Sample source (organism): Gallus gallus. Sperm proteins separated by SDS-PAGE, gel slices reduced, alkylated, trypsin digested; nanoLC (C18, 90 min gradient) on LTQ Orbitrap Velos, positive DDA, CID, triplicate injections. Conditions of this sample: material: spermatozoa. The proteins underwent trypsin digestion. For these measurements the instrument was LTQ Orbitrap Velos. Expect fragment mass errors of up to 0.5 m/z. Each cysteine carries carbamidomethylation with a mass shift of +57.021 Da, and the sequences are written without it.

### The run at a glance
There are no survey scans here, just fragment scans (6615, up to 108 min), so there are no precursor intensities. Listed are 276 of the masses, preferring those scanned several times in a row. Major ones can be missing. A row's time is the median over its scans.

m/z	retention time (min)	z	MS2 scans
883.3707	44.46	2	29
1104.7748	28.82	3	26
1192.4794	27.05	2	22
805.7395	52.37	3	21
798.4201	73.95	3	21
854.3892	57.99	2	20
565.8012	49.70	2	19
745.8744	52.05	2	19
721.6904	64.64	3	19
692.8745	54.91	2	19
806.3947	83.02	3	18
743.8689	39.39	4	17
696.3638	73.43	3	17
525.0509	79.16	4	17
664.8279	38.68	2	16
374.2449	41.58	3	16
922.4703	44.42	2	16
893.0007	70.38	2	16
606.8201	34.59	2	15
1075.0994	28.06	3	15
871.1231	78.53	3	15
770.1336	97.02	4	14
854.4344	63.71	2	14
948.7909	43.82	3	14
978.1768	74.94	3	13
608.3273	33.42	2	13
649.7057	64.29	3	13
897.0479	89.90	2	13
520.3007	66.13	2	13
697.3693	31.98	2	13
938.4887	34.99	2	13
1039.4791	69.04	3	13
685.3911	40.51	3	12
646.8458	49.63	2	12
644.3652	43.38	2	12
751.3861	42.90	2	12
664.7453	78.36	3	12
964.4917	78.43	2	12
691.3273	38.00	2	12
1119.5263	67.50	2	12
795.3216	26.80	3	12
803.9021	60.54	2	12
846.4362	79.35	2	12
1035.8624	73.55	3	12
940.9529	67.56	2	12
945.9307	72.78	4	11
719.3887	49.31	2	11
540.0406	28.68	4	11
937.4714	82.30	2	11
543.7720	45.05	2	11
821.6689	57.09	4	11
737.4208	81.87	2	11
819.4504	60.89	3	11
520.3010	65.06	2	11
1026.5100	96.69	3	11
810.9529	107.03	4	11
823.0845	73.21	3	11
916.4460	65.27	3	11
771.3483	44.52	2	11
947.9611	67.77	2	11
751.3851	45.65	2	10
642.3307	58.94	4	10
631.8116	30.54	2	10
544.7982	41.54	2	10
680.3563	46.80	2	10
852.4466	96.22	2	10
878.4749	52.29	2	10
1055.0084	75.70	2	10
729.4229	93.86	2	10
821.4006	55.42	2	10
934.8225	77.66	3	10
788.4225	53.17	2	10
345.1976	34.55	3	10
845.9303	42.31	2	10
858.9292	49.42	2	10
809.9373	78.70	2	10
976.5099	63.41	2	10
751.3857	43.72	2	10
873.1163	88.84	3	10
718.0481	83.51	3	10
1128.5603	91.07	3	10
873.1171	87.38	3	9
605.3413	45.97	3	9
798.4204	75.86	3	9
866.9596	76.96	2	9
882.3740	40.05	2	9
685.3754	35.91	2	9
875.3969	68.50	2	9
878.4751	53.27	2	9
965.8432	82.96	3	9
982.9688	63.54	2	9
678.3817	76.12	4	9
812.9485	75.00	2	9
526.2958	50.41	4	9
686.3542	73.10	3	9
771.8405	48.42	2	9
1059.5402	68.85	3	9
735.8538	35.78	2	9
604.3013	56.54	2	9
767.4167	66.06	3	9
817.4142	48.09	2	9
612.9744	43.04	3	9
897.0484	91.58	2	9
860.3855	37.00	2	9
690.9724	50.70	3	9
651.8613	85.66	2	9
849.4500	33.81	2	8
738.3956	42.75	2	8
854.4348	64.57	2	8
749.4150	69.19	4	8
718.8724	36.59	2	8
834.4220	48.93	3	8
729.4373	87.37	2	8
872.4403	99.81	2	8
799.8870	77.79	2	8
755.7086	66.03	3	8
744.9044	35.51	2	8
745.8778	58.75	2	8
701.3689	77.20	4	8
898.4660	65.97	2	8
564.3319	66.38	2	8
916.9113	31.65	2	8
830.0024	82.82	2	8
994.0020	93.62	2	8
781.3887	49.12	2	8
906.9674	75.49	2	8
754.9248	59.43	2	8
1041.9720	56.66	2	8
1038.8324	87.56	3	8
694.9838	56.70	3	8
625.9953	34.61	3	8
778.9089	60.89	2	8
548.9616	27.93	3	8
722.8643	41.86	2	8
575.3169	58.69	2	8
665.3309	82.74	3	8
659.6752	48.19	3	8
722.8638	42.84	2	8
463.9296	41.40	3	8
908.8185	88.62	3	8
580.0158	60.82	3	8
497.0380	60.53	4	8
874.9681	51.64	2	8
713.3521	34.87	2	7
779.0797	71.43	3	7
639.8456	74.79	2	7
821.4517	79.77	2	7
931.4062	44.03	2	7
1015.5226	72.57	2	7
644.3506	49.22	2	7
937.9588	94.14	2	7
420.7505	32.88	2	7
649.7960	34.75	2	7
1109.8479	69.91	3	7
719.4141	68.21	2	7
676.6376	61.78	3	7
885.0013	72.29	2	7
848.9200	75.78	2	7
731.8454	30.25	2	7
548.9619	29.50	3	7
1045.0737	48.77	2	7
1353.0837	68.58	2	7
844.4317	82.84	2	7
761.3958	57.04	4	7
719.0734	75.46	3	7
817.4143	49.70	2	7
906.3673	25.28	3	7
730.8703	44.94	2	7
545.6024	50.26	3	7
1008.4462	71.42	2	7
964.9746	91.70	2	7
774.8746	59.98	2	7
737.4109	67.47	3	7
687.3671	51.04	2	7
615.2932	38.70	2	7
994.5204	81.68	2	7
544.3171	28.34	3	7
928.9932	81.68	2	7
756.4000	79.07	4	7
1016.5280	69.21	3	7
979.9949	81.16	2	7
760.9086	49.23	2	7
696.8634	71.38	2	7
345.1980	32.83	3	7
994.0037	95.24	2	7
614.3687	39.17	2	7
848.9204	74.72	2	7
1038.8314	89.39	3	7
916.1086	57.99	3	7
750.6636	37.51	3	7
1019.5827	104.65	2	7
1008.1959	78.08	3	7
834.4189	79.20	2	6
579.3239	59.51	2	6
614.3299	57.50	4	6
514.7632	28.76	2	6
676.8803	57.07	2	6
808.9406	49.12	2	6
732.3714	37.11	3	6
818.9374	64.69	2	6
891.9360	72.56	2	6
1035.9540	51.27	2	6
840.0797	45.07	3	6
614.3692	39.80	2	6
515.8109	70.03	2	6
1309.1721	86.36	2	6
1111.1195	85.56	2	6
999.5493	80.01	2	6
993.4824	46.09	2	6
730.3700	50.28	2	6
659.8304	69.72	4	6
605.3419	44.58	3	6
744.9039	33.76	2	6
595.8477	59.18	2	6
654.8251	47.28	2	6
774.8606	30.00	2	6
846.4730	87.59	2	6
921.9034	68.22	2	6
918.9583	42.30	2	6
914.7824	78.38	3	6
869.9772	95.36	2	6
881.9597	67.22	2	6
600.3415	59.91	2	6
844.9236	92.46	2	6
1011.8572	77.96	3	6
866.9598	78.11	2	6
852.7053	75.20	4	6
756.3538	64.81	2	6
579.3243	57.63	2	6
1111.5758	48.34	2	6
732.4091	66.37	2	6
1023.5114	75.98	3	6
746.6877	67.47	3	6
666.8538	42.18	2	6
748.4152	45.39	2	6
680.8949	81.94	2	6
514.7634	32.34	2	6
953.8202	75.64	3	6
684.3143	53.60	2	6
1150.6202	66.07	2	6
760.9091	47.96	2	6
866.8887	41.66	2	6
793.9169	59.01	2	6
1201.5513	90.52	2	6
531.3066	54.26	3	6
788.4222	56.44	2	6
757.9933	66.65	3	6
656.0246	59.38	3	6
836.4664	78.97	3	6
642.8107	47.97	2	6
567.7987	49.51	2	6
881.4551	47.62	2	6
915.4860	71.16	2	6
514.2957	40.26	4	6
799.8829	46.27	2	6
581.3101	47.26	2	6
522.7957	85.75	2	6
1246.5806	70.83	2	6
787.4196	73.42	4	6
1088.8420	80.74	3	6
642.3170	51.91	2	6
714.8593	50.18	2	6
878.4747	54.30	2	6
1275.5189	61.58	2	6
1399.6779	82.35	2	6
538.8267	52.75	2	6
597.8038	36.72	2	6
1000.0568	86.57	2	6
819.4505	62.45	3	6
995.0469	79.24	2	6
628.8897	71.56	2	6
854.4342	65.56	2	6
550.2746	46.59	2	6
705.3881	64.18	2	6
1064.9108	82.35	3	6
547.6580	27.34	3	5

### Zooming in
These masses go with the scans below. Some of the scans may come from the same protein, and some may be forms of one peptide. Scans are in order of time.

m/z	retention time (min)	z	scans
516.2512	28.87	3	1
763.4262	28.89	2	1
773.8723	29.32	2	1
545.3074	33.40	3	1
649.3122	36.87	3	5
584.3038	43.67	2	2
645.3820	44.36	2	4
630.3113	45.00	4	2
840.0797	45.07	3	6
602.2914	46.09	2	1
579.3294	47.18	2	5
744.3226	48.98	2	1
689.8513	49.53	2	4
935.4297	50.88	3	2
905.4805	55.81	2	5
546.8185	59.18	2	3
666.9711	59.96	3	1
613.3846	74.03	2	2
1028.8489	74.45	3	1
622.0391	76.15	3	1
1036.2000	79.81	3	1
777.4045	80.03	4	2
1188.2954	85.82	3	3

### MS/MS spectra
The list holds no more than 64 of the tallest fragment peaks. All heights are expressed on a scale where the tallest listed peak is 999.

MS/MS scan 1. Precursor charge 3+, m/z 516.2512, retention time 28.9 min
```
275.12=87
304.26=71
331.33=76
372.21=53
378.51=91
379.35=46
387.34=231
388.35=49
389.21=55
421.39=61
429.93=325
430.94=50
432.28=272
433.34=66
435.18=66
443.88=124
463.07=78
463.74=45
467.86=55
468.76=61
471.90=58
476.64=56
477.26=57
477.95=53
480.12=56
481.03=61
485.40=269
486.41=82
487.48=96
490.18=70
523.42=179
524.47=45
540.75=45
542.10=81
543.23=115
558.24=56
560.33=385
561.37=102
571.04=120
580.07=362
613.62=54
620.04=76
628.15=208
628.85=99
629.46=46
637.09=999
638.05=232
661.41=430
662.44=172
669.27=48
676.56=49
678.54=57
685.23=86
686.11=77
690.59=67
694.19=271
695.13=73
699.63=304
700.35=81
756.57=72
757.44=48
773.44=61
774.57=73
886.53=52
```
Labelled peaks: y2 +ER 304.26 | y3 +Q 432.28 | y4 +Q 560.33 | y5 +T 661.41 | y6 +L 774.57 | y8^2 +RD 523.42 | y9^2 +L 580.07 | y10^2 +N 637.09 | y11^2 +N 694.19 | b2 +CN 275.12 | b3 +N 389.21 | b6 +LRD 773.44 | b6^2 387.34 | b7 +L 886.53 | b7^2 443.88 | y4-17 543.23 | y9-18^2 571.04 | b8-18^2 or b4-17 485.40 | y3 isotope 433.34 | y4 isotope 561.37 | y5 isotope 662.44
Rank 1: CNNLRDLTQQER, 0.99
From: Ovotransferrin (P02789)

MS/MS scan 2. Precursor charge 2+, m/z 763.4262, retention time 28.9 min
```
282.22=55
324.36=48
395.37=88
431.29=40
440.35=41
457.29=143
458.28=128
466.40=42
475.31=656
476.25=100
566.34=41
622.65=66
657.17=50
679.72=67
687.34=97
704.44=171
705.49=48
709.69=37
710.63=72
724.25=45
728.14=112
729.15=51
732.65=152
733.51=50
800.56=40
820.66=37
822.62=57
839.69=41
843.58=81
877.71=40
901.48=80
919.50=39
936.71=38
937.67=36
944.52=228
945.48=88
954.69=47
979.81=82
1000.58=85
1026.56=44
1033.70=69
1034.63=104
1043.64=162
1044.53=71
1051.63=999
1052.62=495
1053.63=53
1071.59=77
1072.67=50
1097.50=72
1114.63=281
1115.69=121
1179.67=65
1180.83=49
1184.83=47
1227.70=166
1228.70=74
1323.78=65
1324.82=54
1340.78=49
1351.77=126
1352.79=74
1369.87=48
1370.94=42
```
Labelled peaks: y4 475.31 | y6 +ND 704.44 | y10^2 566.34 | y13^2 +PII 728.14 | b3 +API 282.22 | b4 +I 395.37 | b5 +A 466.40 | b8 +VTR 822.62 | b9 +N 936.71 | b10 +D 1051.63 | b11 +Q 1179.67 | b13 +TA 1351.77 | y4-18 457.29 | y6-17 687.34 | y8-17 944.52 | y9-17 1043.64 | y10-17 1114.63 | y11-17 1227.70 | y12-17 1340.78 | b9-17 919.50 | b10-18 1033.70 | b10-17 1034.63 | a13 1323.78 | y4 isotope 476.25 | y6 isotope 705.49 | y8-17 isotope 945.48 | y9-17 isotope 1044.53 | b10 isotope 1052.62 | y10-17 isotope 1115.69 | b11 isotope 1180.83 | y11-17 isotope 1228.70 | b13 isotope 1352.79
Rank 1: APIIAVTRNDQTAR, 0.99
From: Pyruvate kinase PKM (PKM, P00548)

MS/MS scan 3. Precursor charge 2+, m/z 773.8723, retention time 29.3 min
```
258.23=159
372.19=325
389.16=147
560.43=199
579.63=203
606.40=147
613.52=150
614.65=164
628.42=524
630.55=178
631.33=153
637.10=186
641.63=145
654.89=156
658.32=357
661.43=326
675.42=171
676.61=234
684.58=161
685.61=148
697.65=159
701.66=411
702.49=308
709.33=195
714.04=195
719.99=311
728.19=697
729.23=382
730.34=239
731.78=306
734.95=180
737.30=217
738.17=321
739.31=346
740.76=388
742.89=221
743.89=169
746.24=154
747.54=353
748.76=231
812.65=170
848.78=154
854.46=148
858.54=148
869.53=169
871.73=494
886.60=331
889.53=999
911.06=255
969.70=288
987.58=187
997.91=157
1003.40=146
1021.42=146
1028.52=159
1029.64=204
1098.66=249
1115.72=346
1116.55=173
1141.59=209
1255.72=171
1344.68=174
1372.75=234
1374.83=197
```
Same neutral mass as scan 1, in a different charge state and at about the same time. Shared peaks include that scan's b3, b7, y4, y5 and y10^2.
Labelled peaks: y4 560.43 | y5 +T 661.43 | y7 +DL 889.53 | y10^2 +NLR 637.10 | b3 +CNN 389.16 | b5 +LR 658.32 | b7 +DL 886.60 | b8 +T 987.58 | b9 +Q 1115.72 | b11 +QE 1372.75 | y8-17 1028.52 | y9-17 1141.59 | y10-17 1255.72 | b2-17 258.23 | b3-17 372.19 | b7-17 869.53 | b8-18 969.70 | b9-17 1098.66 | a5 630.55 | b9 isotope 1116.55
Rank 1: CNNLRDLTQQER, 0.99
From: Ovotransferrin (P02789)

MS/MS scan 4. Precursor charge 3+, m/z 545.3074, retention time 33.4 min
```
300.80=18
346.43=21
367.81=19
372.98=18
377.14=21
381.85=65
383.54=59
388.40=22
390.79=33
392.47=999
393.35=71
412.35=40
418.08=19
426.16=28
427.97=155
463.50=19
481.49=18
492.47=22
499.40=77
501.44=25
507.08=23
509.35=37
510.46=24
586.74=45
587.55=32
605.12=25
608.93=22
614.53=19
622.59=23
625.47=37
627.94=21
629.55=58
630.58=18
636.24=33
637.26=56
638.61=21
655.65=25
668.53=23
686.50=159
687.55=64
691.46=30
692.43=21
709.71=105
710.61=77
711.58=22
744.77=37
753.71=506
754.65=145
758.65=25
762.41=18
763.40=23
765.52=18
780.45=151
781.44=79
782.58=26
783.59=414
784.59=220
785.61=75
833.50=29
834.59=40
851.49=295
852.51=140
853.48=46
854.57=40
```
Labelled peaks: y3 +LKK 388.40 | y4 +L 501.44 | y6 +GA 629.55 | y7 +G 686.50 | y8 +P 783.59 | y8^2 392.47 | y9^2 +A 427.97 | y14^2 709.71 | y15^2 +S 753.71 | b7 780.45 | b8 +A 851.49 | y7-18 668.53 | b7-17 763.40 | b8-18 833.50 | y6 isotope 630.58 | y7 isotope 687.55 | b7 isotope 781.44 | y8 isotope 784.59 | b8 isotope 852.51
Rank 1: KSFVCSAAPGGALLKK, 0.99
From: Ig-like domain-containing protein (A0A8V0XLK0)

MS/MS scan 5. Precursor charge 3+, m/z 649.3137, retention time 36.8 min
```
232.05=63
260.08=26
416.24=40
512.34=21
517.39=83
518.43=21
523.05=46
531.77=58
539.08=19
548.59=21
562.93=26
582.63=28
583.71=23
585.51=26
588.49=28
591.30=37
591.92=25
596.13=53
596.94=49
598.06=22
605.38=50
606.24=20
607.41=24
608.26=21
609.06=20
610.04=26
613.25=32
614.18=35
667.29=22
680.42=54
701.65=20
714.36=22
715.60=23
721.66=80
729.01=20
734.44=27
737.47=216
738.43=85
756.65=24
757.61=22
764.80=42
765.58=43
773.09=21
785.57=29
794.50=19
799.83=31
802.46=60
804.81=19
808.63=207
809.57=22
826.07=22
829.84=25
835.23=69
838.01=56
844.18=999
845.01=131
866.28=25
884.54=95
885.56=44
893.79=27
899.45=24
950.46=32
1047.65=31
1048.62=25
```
Labelled peaks: y4 416.24 | y5 +T 517.39 | y6 +Y 680.42 | y7 +G 737.47 | y8 +F 884.54 | y9 +Y 1047.65 | y10^2 +K 588.49 | y12^2 +HE 721.66 | y14^2 +SS 808.63 | y15^2 +A 844.18 | b2 +CV 260.08 | b8 899.45 | b9^2 +Y 531.77 | b10^2 +F 605.38 | y5 isotope 518.43 | y7 isotope 738.43 | y8 isotope 885.56 | y9 isotope 1048.62
Rank 1: CVASSHEKYFGYTGALR, 0.99
From: Ovotransferrin (P02789)

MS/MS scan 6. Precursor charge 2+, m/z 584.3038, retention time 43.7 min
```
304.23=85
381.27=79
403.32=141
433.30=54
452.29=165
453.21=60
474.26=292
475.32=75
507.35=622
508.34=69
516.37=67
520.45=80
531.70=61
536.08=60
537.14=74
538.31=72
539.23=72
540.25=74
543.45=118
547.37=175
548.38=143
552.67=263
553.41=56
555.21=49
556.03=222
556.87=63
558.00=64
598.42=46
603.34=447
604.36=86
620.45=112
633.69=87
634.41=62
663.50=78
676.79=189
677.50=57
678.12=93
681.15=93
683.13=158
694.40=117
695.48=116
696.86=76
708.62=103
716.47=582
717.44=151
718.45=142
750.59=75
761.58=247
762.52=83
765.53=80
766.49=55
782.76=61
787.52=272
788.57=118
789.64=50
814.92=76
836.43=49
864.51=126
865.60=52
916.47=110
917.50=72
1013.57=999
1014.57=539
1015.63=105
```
Labelled peaks: y2 +ER 304.23 | y3 +V 403.32 | y4 +A 474.26 | y5 +E 603.34 | y6 +L 716.47 | y7 +A 787.52 | y8 +E 916.47 | y9 +P 1013.57 | y9^2 507.35 | y10^2 +P 556.03 | b4 381.27 | b5 +A 452.29 | b7 +LE 694.40 | b8 +A 765.53 | b9 +V 864.51 | b6-18 547.37 | b5 isotope 453.21 | y4 isotope 475.32 | y5 isotope 604.36 | y6 isotope 717.44 | y7 isotope 788.57 | b9 isotope 865.60 | y8 isotope 917.50 | y9 isotope 1014.57
Rank 1: GPPEALEAVER, 0.99
From: Serpin family G member 1 (SERPING1, A0A8V1A5Q4)

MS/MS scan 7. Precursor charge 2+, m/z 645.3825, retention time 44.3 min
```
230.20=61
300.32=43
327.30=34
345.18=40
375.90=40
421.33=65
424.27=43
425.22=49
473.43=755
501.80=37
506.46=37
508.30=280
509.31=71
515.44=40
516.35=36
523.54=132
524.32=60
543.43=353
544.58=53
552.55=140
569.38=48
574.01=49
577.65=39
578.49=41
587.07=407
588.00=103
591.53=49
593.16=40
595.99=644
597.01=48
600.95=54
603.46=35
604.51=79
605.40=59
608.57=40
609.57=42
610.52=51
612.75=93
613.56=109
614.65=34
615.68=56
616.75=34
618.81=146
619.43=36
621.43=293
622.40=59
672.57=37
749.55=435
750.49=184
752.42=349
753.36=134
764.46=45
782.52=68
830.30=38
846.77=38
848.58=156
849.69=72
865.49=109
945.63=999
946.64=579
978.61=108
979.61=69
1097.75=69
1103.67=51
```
Labelled peaks: y3 +FVR 421.33 | y4 +S 508.30 | y5 +L 621.43 | y6 +K 749.55 | y7 +V 848.58 | y8 +P 945.63 | y8^2 473.43 | y10 +GT 1103.67 | y10^2 552.55 | y11^2 +S 595.99 | b4 345.18 | b8 782.52 | y5-18 603.46 | y10-18^2 543.43 | y11-18^2 587.07 | b4-18 327.30 | b5-18 424.27 | b8-18 764.46 | b11-18 1097.75 | y4 isotope 509.31 | y5 isotope 622.40 | y6 isotope 750.49 | y7 isotope 849.69 | y8 isotope 946.64
Rank 1: VSGTPVKLSFVR, 0.99
From: Ig-like domain-containing protein (A0A8V0XLK0)

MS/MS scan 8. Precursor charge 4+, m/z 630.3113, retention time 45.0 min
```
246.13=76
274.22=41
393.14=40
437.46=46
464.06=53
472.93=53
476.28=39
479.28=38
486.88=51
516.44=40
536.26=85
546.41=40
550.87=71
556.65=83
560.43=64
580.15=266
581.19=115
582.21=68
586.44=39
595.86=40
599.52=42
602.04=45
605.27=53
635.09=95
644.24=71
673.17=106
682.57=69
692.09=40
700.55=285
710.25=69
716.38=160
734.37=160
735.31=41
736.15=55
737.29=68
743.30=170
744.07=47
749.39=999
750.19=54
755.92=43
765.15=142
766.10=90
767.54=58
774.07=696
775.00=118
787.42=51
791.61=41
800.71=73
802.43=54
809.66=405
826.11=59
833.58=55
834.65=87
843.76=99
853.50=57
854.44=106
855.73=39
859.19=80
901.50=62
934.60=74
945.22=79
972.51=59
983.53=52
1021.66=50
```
Labelled peaks: y5 476.28 | y6 +E 605.27 | y7 +E 734.37 | y9 +TV 934.60 | y11^2 +HS 580.15 | y13^2 +IQ 700.55 | y14^2 +F 774.07 | y15^2 +A 809.66 | y19^3 673.17 | b2 +CL 274.22 | b7 802.43 | b8 +V 901.50 | b9 +A 972.51 | b15^2 843.76 | y12-18^2 635.09 | y14-18^2 765.15 | b15-18^2 834.65 | a2 246.13 | y7-18 or y20^3 716.38 | b13^2 or y21^3 749.39 | y7 isotope 735.31
Rank 1: CLVEKGDVAFIQHSTVEENTGGK, 0.99
From: Ovotransferrin (P02789)

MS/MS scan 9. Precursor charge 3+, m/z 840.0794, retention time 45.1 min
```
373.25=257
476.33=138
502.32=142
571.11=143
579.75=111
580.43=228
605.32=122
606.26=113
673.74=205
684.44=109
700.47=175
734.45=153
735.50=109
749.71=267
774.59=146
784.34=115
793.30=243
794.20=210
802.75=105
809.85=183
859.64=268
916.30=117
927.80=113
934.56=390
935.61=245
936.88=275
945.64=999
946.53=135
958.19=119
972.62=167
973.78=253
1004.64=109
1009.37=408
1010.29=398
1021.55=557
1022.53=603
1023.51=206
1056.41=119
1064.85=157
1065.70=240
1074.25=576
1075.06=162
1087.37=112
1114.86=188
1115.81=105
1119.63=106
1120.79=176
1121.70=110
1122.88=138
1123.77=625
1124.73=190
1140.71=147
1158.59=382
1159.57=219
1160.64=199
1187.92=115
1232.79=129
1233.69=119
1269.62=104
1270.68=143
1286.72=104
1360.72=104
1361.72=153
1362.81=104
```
Same neutral mass as scan 8, at another charge and at about the same time. Recurring here: scan 8's b9, y5, y6, y7, y9, y11^2, y13^2 and y15^2.
Labelled peaks: y5 476.33 | y6 +E 605.32 | y7 +E 734.45 | y9 +TV 934.56 | y10 +S 1021.55 | y11 +H 1158.59 | y11^2 579.75 | y12 +Q 1286.72 | y13^2 +I 700.47 | y15^2 +AF 809.85 | y19^2 1009.37 | b3 +CLV 373.25 | b4 +E 502.32 | b9 972.62 | b10 +F 1119.63 | b11 +I 1232.79 | b12 +Q 1360.72 | b13^2 +H 749.71 | b14^2 +S 793.30 | b20-18^2 1120.79 | y9 isotope 935.61 | y11 isotope 1159.57 | b11 isotope 1233.69
Rank 1: CLVEKGDVAFIQHSTVEENTGGK, 0.99
From: Ovotransferrin (P02789)

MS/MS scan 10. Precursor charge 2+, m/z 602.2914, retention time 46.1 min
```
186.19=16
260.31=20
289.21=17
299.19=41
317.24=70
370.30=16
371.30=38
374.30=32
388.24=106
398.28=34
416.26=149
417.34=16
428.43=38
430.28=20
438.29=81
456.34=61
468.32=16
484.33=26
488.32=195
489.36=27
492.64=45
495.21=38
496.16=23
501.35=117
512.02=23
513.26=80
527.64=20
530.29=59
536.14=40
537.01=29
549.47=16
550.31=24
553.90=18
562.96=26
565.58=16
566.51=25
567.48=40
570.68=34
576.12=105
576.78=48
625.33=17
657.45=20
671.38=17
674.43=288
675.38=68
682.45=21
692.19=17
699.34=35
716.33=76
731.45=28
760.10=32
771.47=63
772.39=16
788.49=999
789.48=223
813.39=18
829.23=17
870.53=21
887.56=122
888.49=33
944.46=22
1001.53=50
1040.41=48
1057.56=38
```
Labelled peaks: y2 +LK 260.31 | y3 +N 374.30 | y4 +N 488.32 | y5 +W 674.43 | y6 +N 788.49 | y7 +V 887.56 | y8 +N 1001.53 | y8^2 501.35 | b3 +DSN 317.24 | b4 +V 416.26 | b5 +N 530.29 | b6 +W 716.33 | b8 +NN 944.46 | b9 +L 1057.56 | y6-17 771.47 | y7-17 870.53 | b3-18 299.19 | b4-18 398.28 | b5-17 513.26 | b6-17 699.34 | b9-17 1040.41 | a3 289.21 | a4 388.24 | b4 isotope 417.34 | y4 isotope 489.36 | y5 isotope 675.38 | y6-17 isotope 772.39 | y6 isotope 789.48 | y7 isotope 888.49
Rank 1: DSNVNWNNLK, 0.99
From: Ovotransferrin (P02789)

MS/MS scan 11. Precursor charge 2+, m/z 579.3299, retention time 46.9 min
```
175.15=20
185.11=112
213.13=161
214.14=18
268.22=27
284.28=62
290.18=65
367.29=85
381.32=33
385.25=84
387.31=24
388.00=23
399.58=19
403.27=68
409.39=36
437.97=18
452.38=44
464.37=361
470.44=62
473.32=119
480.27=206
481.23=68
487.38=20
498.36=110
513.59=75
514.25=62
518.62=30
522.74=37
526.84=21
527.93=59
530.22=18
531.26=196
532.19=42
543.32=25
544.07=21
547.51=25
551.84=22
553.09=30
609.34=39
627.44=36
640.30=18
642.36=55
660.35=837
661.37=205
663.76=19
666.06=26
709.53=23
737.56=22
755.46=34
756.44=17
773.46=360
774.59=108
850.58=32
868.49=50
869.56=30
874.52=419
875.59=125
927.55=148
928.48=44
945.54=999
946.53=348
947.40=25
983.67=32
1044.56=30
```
Labelled peaks: y1 +R 175.15 | y2 +D 290.18 | y3 +I 403.27 | y4 +Q 531.26 | y5 +E 660.35 | y6 +I 773.46 | y6^2 387.31 | y7 +T 874.52 | y8 +A 945.54 | y8^2 473.32 | y9 +V 1044.56 | b2 +LV 213.13 | b3 +A 284.28 | b4 +T 385.25 | b5 +I 498.36 | b6 +E 627.44 | b8 +QI 868.49 | b9 +D 983.67 | y4-17 514.25 | y5-18 642.36 | y8-18 927.55 | y8-18^2 464.37 | b4-18 367.29 | b5-18 480.27 | b6-18 609.34 | b7-18 737.56 | b8-18 850.58 | a2 185.11 | b5-18 isotope 481.23 | y4 isotope 532.19 | y5 isotope 661.37 | y6 isotope 774.59 | b8 isotope 869.56 | y7 isotope 875.59 | y8 isotope 946.53
Rank 1: LVATIEQIDR, 0.99
From: Radial spoke head protein 9 homolog (RSPH9, A0A8V0ZAM7)

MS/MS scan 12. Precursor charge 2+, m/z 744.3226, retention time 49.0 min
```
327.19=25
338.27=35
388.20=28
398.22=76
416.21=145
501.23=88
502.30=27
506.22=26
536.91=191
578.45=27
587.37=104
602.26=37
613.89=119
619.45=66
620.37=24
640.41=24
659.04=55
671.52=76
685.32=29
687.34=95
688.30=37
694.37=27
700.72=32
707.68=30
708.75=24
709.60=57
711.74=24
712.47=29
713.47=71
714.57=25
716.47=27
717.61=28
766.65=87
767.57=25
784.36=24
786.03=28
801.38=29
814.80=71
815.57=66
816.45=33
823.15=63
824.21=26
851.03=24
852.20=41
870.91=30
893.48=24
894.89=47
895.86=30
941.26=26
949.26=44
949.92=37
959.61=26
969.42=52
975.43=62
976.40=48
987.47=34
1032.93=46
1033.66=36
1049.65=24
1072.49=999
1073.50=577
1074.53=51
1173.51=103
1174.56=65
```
Labelled peaks: y2 +YR 338.27 | y3 +Y 501.23 | y4 +W 687.34 | y6 +CQ 975.43 | y7 +P 1072.49 | y7^2 536.91 | y8 +T 1173.51 | y8^2 587.37 | b5 416.21 | b8 +PCQ 801.38 | b9 +W 987.47 | y9-18^2 613.89 | b5-18 398.22 | b8-17 784.36 | b9-18 969.42 | a5 388.20 | y3 isotope 502.30 | y4 isotope 688.30 | y6 isotope 976.40 | y7 isotope 1073.50 | y8 isotope 1174.56
Rank 1: GADATPCQWYYR, 0.99
From: Cytochrome c oxidase subunit 6B1 (LOC121108888, A0A8V0X6I3)

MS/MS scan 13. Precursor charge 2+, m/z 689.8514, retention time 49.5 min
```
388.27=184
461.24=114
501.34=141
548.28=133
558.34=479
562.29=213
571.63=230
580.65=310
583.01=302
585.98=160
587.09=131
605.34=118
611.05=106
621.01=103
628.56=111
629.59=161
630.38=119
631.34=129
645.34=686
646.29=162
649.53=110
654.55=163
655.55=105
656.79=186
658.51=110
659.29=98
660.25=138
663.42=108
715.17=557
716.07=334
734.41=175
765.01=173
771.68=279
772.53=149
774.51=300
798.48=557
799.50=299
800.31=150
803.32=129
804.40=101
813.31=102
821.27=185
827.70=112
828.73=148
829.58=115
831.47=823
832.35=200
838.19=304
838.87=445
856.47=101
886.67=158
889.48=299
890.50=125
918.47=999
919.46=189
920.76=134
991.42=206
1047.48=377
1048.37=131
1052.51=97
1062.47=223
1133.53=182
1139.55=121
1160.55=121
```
Labelled peaks: y4 388.27 | y5 +L 501.34 | y6 +G 558.34 | y7 +S 645.34 | y8 +E 774.51 | y9 +G 831.47 | y10 +S 918.47 | y11 +E 1047.48 | y12 +L 1160.55 | y12^2 580.65 | y13^2 +F 654.55 | b4 461.24 | b5 +S 548.28 | b6 +G 605.34 | b7 +E 734.41 | b8 +S 821.27 | b10 +GL 991.42 | b11 +A 1062.47 | b12 +A 1133.53 | b8-18 803.32 | y7 isotope 646.29 | y9 isotope 832.35 | y10 isotope 919.46 | y11 isotope 1048.37
Rank 1: AFLESGESGLAAAR, 0.99
From: Fumarylacetoacetate hydrolase domain containing 2A (FAHD2A, A0A8V0ZDH7)

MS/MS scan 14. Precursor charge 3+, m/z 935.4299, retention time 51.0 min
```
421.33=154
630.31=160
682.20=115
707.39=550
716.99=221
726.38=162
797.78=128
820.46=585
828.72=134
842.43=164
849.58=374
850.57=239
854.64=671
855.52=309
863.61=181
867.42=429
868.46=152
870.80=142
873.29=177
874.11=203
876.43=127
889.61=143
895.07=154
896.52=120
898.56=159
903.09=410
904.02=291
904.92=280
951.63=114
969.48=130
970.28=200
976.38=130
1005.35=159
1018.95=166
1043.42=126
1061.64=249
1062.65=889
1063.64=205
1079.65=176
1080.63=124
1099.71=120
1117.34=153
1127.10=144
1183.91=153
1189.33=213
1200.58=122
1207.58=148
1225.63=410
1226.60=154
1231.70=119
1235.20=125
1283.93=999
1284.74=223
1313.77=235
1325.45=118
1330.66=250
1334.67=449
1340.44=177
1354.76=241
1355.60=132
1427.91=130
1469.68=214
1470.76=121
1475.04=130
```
Labelled peaks: y6 707.39 | y7 +L 820.46 | y9 +EL 1062.65 | y10 +Y 1225.63 | y11 +E 1354.76 | y12 +D 1469.68 | y16^2 969.48 | y17^2 +A 1005.35 | y20^2 +NEN 1183.91 | y22^2 +TV 1283.93 | b8 867.42 | b10 +PD 1079.65 | b11 +Q 1207.58 | y14-18^2 854.64 | b4-18 421.33 | b13-18^2 716.99 | b8 isotope 868.46 | y9 isotope 1063.64 | b10 isotope 1080.63 | y10 isotope 1226.60 | y11 isotope 1355.60 | y12 isotope 1470.76
Rank 1: HTTVNENAPDQKDEYELLCLDGSR, 0.99
From: Ovotransferrin (P02789)

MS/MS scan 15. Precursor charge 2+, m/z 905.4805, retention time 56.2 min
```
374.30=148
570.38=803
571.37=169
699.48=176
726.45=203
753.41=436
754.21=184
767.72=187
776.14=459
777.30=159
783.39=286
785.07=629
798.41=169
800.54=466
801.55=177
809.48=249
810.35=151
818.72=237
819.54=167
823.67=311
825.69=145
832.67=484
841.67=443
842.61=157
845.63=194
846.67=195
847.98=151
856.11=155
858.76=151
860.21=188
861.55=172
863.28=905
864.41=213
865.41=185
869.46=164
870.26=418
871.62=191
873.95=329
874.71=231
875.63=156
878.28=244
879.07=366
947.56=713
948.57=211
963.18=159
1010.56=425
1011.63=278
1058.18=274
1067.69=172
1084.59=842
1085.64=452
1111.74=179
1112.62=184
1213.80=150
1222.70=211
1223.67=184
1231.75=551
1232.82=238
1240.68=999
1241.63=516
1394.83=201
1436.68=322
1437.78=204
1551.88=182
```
Labelled peaks: y3 +NLK 374.30 | y5 +PV 570.38 | y6 +E 699.48 | y7 +T 800.54 | y8 +F 947.56 | y9 +H 1084.59 | y10 +F 1231.75 | y11 +Y 1394.83 | y13^2 +SS 785.07 | y14^2 +L 841.67 | b6 726.45 | b8 +HF 1010.56 | b9 +T 1111.74 | b10 +E 1240.68 | b12 +PV 1436.68 | b10-18 1222.70 | b13^2 or y13-18^2 776.14 | b14^2 or y14-18^2 832.67 | y5 isotope 571.37 | y7 isotope 801.55 | y8 isotope 948.57 | b8 isotope 1011.63 | y9 isotope 1085.64 | b10-18 isotope 1223.67 | y10 isotope 1232.82 | b10 isotope 1241.63 | b12 isotope 1437.78
Rank 1: KLSSYFHFTEPVNLK, 0.99
From: Radial spoke head protein 9 homolog (RSPH9, A0A8V0ZAM7)

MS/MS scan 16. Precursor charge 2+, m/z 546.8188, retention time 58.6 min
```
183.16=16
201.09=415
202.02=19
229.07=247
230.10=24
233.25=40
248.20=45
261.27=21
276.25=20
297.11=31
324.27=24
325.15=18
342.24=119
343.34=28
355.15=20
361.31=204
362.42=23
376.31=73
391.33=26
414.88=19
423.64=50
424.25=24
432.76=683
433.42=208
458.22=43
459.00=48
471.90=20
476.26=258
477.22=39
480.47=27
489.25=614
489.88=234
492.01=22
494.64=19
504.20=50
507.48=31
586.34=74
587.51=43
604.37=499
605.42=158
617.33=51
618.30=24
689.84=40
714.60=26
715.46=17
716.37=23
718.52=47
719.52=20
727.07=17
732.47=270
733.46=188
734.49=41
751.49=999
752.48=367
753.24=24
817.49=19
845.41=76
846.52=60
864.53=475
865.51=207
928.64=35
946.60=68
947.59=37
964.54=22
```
Labelled peaks: y2 +TK 248.20 | y3 +L 361.31 | y4 +D 476.26 | y5 +K 604.37 | y6 +F 751.49 | y6^2 376.31 | y7 +L 864.53 | y7^2 432.76 | b2 +DL 229.07 | b3 +L 342.24 | b4 +F 489.25 | b5 +K 617.33 | b6 +D 732.47 | b7 +L 845.41 | b8 +T 946.60 | y4-18 458.22 | y5-18 586.34 | b3-18 324.27 | a2 201.09 | y3 isotope 362.42 | y4 isotope 477.22 | y5 isotope 605.42 | b5 isotope 618.30 | y6 isotope 752.48 | y7 isotope 865.51 | b8 isotope 947.59
Rank 1: DLLFKDLTK, 0.99
From: Ovotransferrin (P02789)

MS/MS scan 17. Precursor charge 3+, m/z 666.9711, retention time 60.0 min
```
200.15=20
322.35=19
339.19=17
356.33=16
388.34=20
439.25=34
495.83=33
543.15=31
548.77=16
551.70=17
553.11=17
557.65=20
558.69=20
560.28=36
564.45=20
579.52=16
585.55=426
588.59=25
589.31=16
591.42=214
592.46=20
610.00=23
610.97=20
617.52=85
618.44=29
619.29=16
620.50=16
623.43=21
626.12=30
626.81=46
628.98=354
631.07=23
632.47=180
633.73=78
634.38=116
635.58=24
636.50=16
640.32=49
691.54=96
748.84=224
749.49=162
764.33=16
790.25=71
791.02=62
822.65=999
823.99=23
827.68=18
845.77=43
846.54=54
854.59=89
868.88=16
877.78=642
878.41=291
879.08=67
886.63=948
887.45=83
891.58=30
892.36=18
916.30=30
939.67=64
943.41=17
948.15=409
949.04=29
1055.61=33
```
Labelled peaks: y7^2 439.25 | y8^2 +L 495.83 | y9^2 +E 560.28 | y10^2 +F 633.73 | y11^2 +D 691.54 | y13^2 +M(ox)D 822.65 | y14^2 +Q 886.63 | y14^3 591.42 | y15^3 +L 628.98 | a2 200.15 | y12^2 or b12^2 748.84
Rank 1: NLQM(ox)DDFELLCTDGRR, 0.99
From: Ovotransferrin (P02789)

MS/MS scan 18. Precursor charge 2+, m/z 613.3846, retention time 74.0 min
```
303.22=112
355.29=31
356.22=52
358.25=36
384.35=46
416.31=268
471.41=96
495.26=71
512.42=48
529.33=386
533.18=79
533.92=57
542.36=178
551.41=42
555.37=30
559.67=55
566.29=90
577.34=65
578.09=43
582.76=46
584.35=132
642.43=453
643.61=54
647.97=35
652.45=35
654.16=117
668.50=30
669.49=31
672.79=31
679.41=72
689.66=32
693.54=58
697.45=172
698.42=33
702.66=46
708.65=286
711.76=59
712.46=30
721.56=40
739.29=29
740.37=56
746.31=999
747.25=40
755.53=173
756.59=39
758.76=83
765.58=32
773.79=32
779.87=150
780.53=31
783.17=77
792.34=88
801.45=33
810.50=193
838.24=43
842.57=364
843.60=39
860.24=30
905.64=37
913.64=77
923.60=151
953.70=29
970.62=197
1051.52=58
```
Labelled peaks: y2 +QR 303.22 | y3 +L 416.31 | y4 +L 529.33 | y5 +L 642.43 | y6 +L 755.53 | y7 +S 842.57 | y8 +A 913.64 | y9 +G 970.62 | y10^2 +L 542.36 | b5 384.35 | b6 +S 471.41 | b7 +L 584.35 | b8 +L 697.45 | b9 +L 810.50 | b10 +L 923.60 | y4-17 512.42 | b7-18 566.29 | b8-18 679.41 | b10-18 905.64 | a5 356.22 | a8 669.49 | y5 isotope 643.61 | b8 isotope 698.42 | y6 isotope 756.59 | y7 isotope 843.60
Rank 1: AALGASLLLLQR, 0.99
From: Radial spoke head protein 9 homolog (RSPH9, A0A8V0ZAM7)

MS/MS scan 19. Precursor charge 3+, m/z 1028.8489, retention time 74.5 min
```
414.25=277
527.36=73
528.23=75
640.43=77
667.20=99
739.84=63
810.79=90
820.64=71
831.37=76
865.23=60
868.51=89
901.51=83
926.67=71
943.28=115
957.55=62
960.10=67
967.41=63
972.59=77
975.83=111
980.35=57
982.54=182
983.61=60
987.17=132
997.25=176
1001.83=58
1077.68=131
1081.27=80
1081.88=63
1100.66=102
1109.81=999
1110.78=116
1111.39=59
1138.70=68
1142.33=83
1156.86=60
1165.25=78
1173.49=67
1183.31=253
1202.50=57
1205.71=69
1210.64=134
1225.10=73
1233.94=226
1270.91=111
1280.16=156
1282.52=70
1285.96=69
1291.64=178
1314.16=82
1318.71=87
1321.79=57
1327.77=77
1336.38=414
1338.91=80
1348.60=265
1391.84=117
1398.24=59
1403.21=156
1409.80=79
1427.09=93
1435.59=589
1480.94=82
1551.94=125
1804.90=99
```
Labelled peaks: y4 414.25 | y5 +L 527.36 | y6 +L 640.43 | y8 +EV 868.51 | y9 +N 982.54 | y11 +EV 1210.64 | y12 +Q 1338.91 | y13 +A 1409.80 | y14 +A 1480.94 | y15 +A 1551.94 | y17^2 +HI 901.51 | y21^2 1109.81 | y22^2 +F 1183.31 | y23^2 +T 1233.94 | y24^2 +D 1291.64 | y25^2 +N 1348.60 | y27^2 +SS 1435.59 | b22^2 1173.49 | b25^2 +VLL 1336.38 | y12-17 1321.79 | b24-18^2 or b24-17^2 1270.91 | y26^2 or y13-18 1391.84 | y9 isotope 983.61
Rank 1: SQSSNDTFPTAM(ox)HIAAAQEVNEVLLPGLK, 0.98
From: Fumarate hydratase, mitochondrial (FH, A0A8V0Y9B0)

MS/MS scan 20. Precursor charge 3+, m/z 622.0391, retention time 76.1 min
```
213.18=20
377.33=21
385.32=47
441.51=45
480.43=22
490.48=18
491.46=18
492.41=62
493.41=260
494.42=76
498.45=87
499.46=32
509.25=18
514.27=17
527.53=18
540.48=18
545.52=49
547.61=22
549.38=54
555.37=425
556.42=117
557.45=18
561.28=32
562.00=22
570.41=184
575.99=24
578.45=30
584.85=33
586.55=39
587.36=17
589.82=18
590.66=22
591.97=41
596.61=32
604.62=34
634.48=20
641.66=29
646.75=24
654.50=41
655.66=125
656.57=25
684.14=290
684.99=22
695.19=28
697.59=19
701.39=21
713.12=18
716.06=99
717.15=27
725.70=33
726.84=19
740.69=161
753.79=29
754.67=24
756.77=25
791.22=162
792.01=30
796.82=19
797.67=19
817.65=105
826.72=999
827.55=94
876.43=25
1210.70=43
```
Labelled peaks: y6 654.50 | y8^2 +RA 441.51 | y14^2 791.22 | y15^2 +A 826.72 | b2 +LV 213.18 | b9^2 492.41 | b10^2 +R 570.41 | b11 +A 1210.70 | b12^2 +V 655.66 | y15-18^2 817.65 | y4 or b5 498.45 | y5 or y10^2 555.37 | y12^2 or b13^2 684.14 | y13^2 or b14^2 740.69
Rank 1: LVATIEQIDRAVGIIPR, 0.99
From: Radial spoke head protein 9 homolog (RSPH9, A0A8V0ZAM7)

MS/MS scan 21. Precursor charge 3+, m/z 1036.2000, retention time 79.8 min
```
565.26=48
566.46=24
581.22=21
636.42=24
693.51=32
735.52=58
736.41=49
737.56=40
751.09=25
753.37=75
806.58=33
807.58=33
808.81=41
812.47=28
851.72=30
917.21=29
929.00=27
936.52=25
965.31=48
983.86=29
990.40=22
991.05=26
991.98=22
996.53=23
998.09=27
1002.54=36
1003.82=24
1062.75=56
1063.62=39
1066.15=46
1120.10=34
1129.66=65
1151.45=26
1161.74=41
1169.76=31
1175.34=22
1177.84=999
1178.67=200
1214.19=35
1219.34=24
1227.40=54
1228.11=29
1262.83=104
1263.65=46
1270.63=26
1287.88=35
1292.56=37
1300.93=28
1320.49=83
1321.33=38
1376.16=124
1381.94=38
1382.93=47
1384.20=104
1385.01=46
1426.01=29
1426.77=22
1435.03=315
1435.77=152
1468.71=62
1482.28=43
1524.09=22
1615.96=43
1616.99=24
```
Labelled peaks: y6 693.51 | y7 +I 806.58 | y9 +QQ 1062.75 | y10 +V 1161.74 | y13 +SGY 1468.71 | y14 +F 1615.96 | y21^2 1177.84 | y22^2 +V 1227.40 | y24^2 +DA 1320.49 | y25^2 +Q 1384.20 | y26^2 +T 1435.03 | b7 753.37 | y25-17^2 1376.16 | b6-18 636.42 | y23^2 or b23-18^2 1262.83 | y9 isotope 1063.62 | y14 isotope 1616.99
Rank 1: THTQDAVPLTLGQEFSGYVQQIKYGVAR, 0.99
From: Fumarate hydratase, mitochondrial (FH, A0A8V0Y9B0)

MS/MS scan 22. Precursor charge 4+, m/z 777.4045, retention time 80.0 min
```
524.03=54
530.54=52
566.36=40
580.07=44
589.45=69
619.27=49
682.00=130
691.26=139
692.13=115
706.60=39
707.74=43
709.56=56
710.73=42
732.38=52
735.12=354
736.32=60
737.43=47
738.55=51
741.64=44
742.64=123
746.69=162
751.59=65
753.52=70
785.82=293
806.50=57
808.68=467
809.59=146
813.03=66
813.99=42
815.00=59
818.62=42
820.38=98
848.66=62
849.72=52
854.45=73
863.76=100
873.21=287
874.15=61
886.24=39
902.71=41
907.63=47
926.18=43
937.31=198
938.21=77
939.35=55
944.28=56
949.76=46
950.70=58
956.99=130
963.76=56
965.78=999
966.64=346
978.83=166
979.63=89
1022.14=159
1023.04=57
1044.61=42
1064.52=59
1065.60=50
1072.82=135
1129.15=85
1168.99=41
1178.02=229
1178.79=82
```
Labelled peaks: y7 806.50 | y13^2 735.12 | y14^2 +F 808.68 | y15^2 +E 873.21 | y16^2 +Q 937.31 | y17^2 +G 965.78 | y18^2 +L 1022.14 | y19^2 +T 1072.82 | y20^2 +L 1129.15 | y21^2 +P 1178.02 | y21^3 785.82 | b10 1064.52 | b14^2 746.69 | b15^2 +F 820.38 | b16^2 +S 863.76 | b13^2 or y18^3 682.00 | b10 isotope 1065.60
Rank 1: THTQDAVPLTLGQEFSGYVQQIKYGVAR, 0.99
From: Fumarate hydratase, mitochondrial (FH, A0A8V0Y9B0)

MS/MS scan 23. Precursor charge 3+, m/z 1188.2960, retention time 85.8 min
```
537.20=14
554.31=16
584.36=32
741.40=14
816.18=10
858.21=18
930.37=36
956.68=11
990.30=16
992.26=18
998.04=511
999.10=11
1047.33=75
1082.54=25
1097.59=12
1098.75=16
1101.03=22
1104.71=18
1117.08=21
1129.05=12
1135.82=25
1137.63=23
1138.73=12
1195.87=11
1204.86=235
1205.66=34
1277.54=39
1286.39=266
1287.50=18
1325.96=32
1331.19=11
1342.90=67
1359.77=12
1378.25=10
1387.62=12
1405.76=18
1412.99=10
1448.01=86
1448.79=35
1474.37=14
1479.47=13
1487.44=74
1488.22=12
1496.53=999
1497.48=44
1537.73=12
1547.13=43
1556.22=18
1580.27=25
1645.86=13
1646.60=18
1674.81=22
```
Labelled peaks: y18^2 1047.33 | y19^2 +A 1082.54 | y21^2 +PF 1204.86 | y22^2 +Y 1286.39 | y23^2 +I 1342.90 | y25^2 +PL 1448.01 | y26^2 +P 1496.53 | y26^3 998.04 | y27^2 +T 1547.13 | y30^2 +GPT 1674.81 | y26-18^2 1487.44 | b11-18 1137.63 | b11-18 isotope 1138.73
Rank 1: NTGPTTPPLIYPFAPHPEELSLSRVTLSCLVR, 0.90
From: Ig-like domain-containing protein (A0A8V0XLK0)

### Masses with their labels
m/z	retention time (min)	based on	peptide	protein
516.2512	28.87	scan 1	CNNLRDLTQQER	Ovotransferrin (P02789)
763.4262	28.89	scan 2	APIIAVTRNDQTAR	PKM
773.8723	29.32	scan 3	CNNLRDLTQQER	Ovotransferrin (P02789)
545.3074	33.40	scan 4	KSFVCSAAPGGALLKK	Ig-like domain-containing protein (A0A8V0XLK0)
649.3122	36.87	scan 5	CVASSHEKYFGYTGALR	Ovotransferrin (P02789)
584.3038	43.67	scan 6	GPPEALEAVER	SERPING1
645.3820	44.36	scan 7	VSGTPVKLSFVR	Ig-like domain-containing protein (A0A8V0XLK0)
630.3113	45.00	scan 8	CLVEKGDVAFIQHSTVEENTGGK	Ovotransferrin (P02789)
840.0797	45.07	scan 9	CLVEKGDVAFIQHSTVEENTGGK	Ovotransferrin (P02789)
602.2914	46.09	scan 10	DSNVNWNNLK	Ovotransferrin (P02789)
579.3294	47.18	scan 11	LVATIEQIDR	RSPH9
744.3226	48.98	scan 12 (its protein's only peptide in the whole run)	GADATPCQWYYR	Cytochrome c oxidase subunit 6B1 (A0A8V0X6I3) (rests on one peptide)
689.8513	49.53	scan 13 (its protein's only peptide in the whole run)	AFLESGESGLAAAR	FAHD2A (rests on one peptide)
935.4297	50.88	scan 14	HTTVNENAPDQKDEYELLCLDGSR	Ovotransferrin (P02789)
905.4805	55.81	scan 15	KLSSYFHFTEPVNLK	RSPH9
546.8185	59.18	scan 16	DLLFKDLTK	Ovotransferrin (P02789)
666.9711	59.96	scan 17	NLQM(ox)DDFELLCTDGRR	Ovotransferrin (P02789)
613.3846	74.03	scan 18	AALGASLLLLQR	RSPH9
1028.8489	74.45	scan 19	SQSSNDTFPTAM(ox)HIAAAQEVNEVLLPGLK	Fumarate hydratase, mitochondrial (A0A8V0Y9B0)
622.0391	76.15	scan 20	LVATIEQIDRAVGIIPR	RSPH9
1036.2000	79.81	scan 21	THTQDAVPLTLGQEFSGYVQQIKYGVAR	Fumarate hydratase, mitochondrial (A0A8V0Y9B0)
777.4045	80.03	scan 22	THTQDAVPLTLGQEFSGYVQQIKYGVAR	Fumarate hydratase, mitochondrial (A0A8V0Y9B0)
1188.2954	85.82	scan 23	NTGPTTPPLIYPFAPHPEELSLSRVTLSCLVR	Ig-like domain-containing protein (A0A8V0XLK0)

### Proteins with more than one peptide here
- Scans 1, 3, 5, 8, 9, 10, 14, 16 and 17: 7 peptides of Ovotransferrin (P02789). These scans cover residues 39-50, 229-252, 459-468, 532-571, 579-594 and 653-661 of its 705 residues.
- Scans 4, 7 and 23: 3 peptides of Ig-like domain-containing protein (A0A8V0XLK0). These scans cover residues 193-204, 212-227 and 449-480 of its 568 residues.
- Scans 11, 15, 18 and 20: 4 peptides of Radial spoke head protein 9 homolog (RSPH9, A0A8V0ZAM7). These scans cover residues 26-37, 139-155 and 182-196 of its 355 residues.
- Scans 19, 21 and 22: 2 peptides of Fumarate hydratase, mitochondrial (FH, A0A8V0Y9B0). These scans cover residues 181-209 and 231-258 of its 508 residues.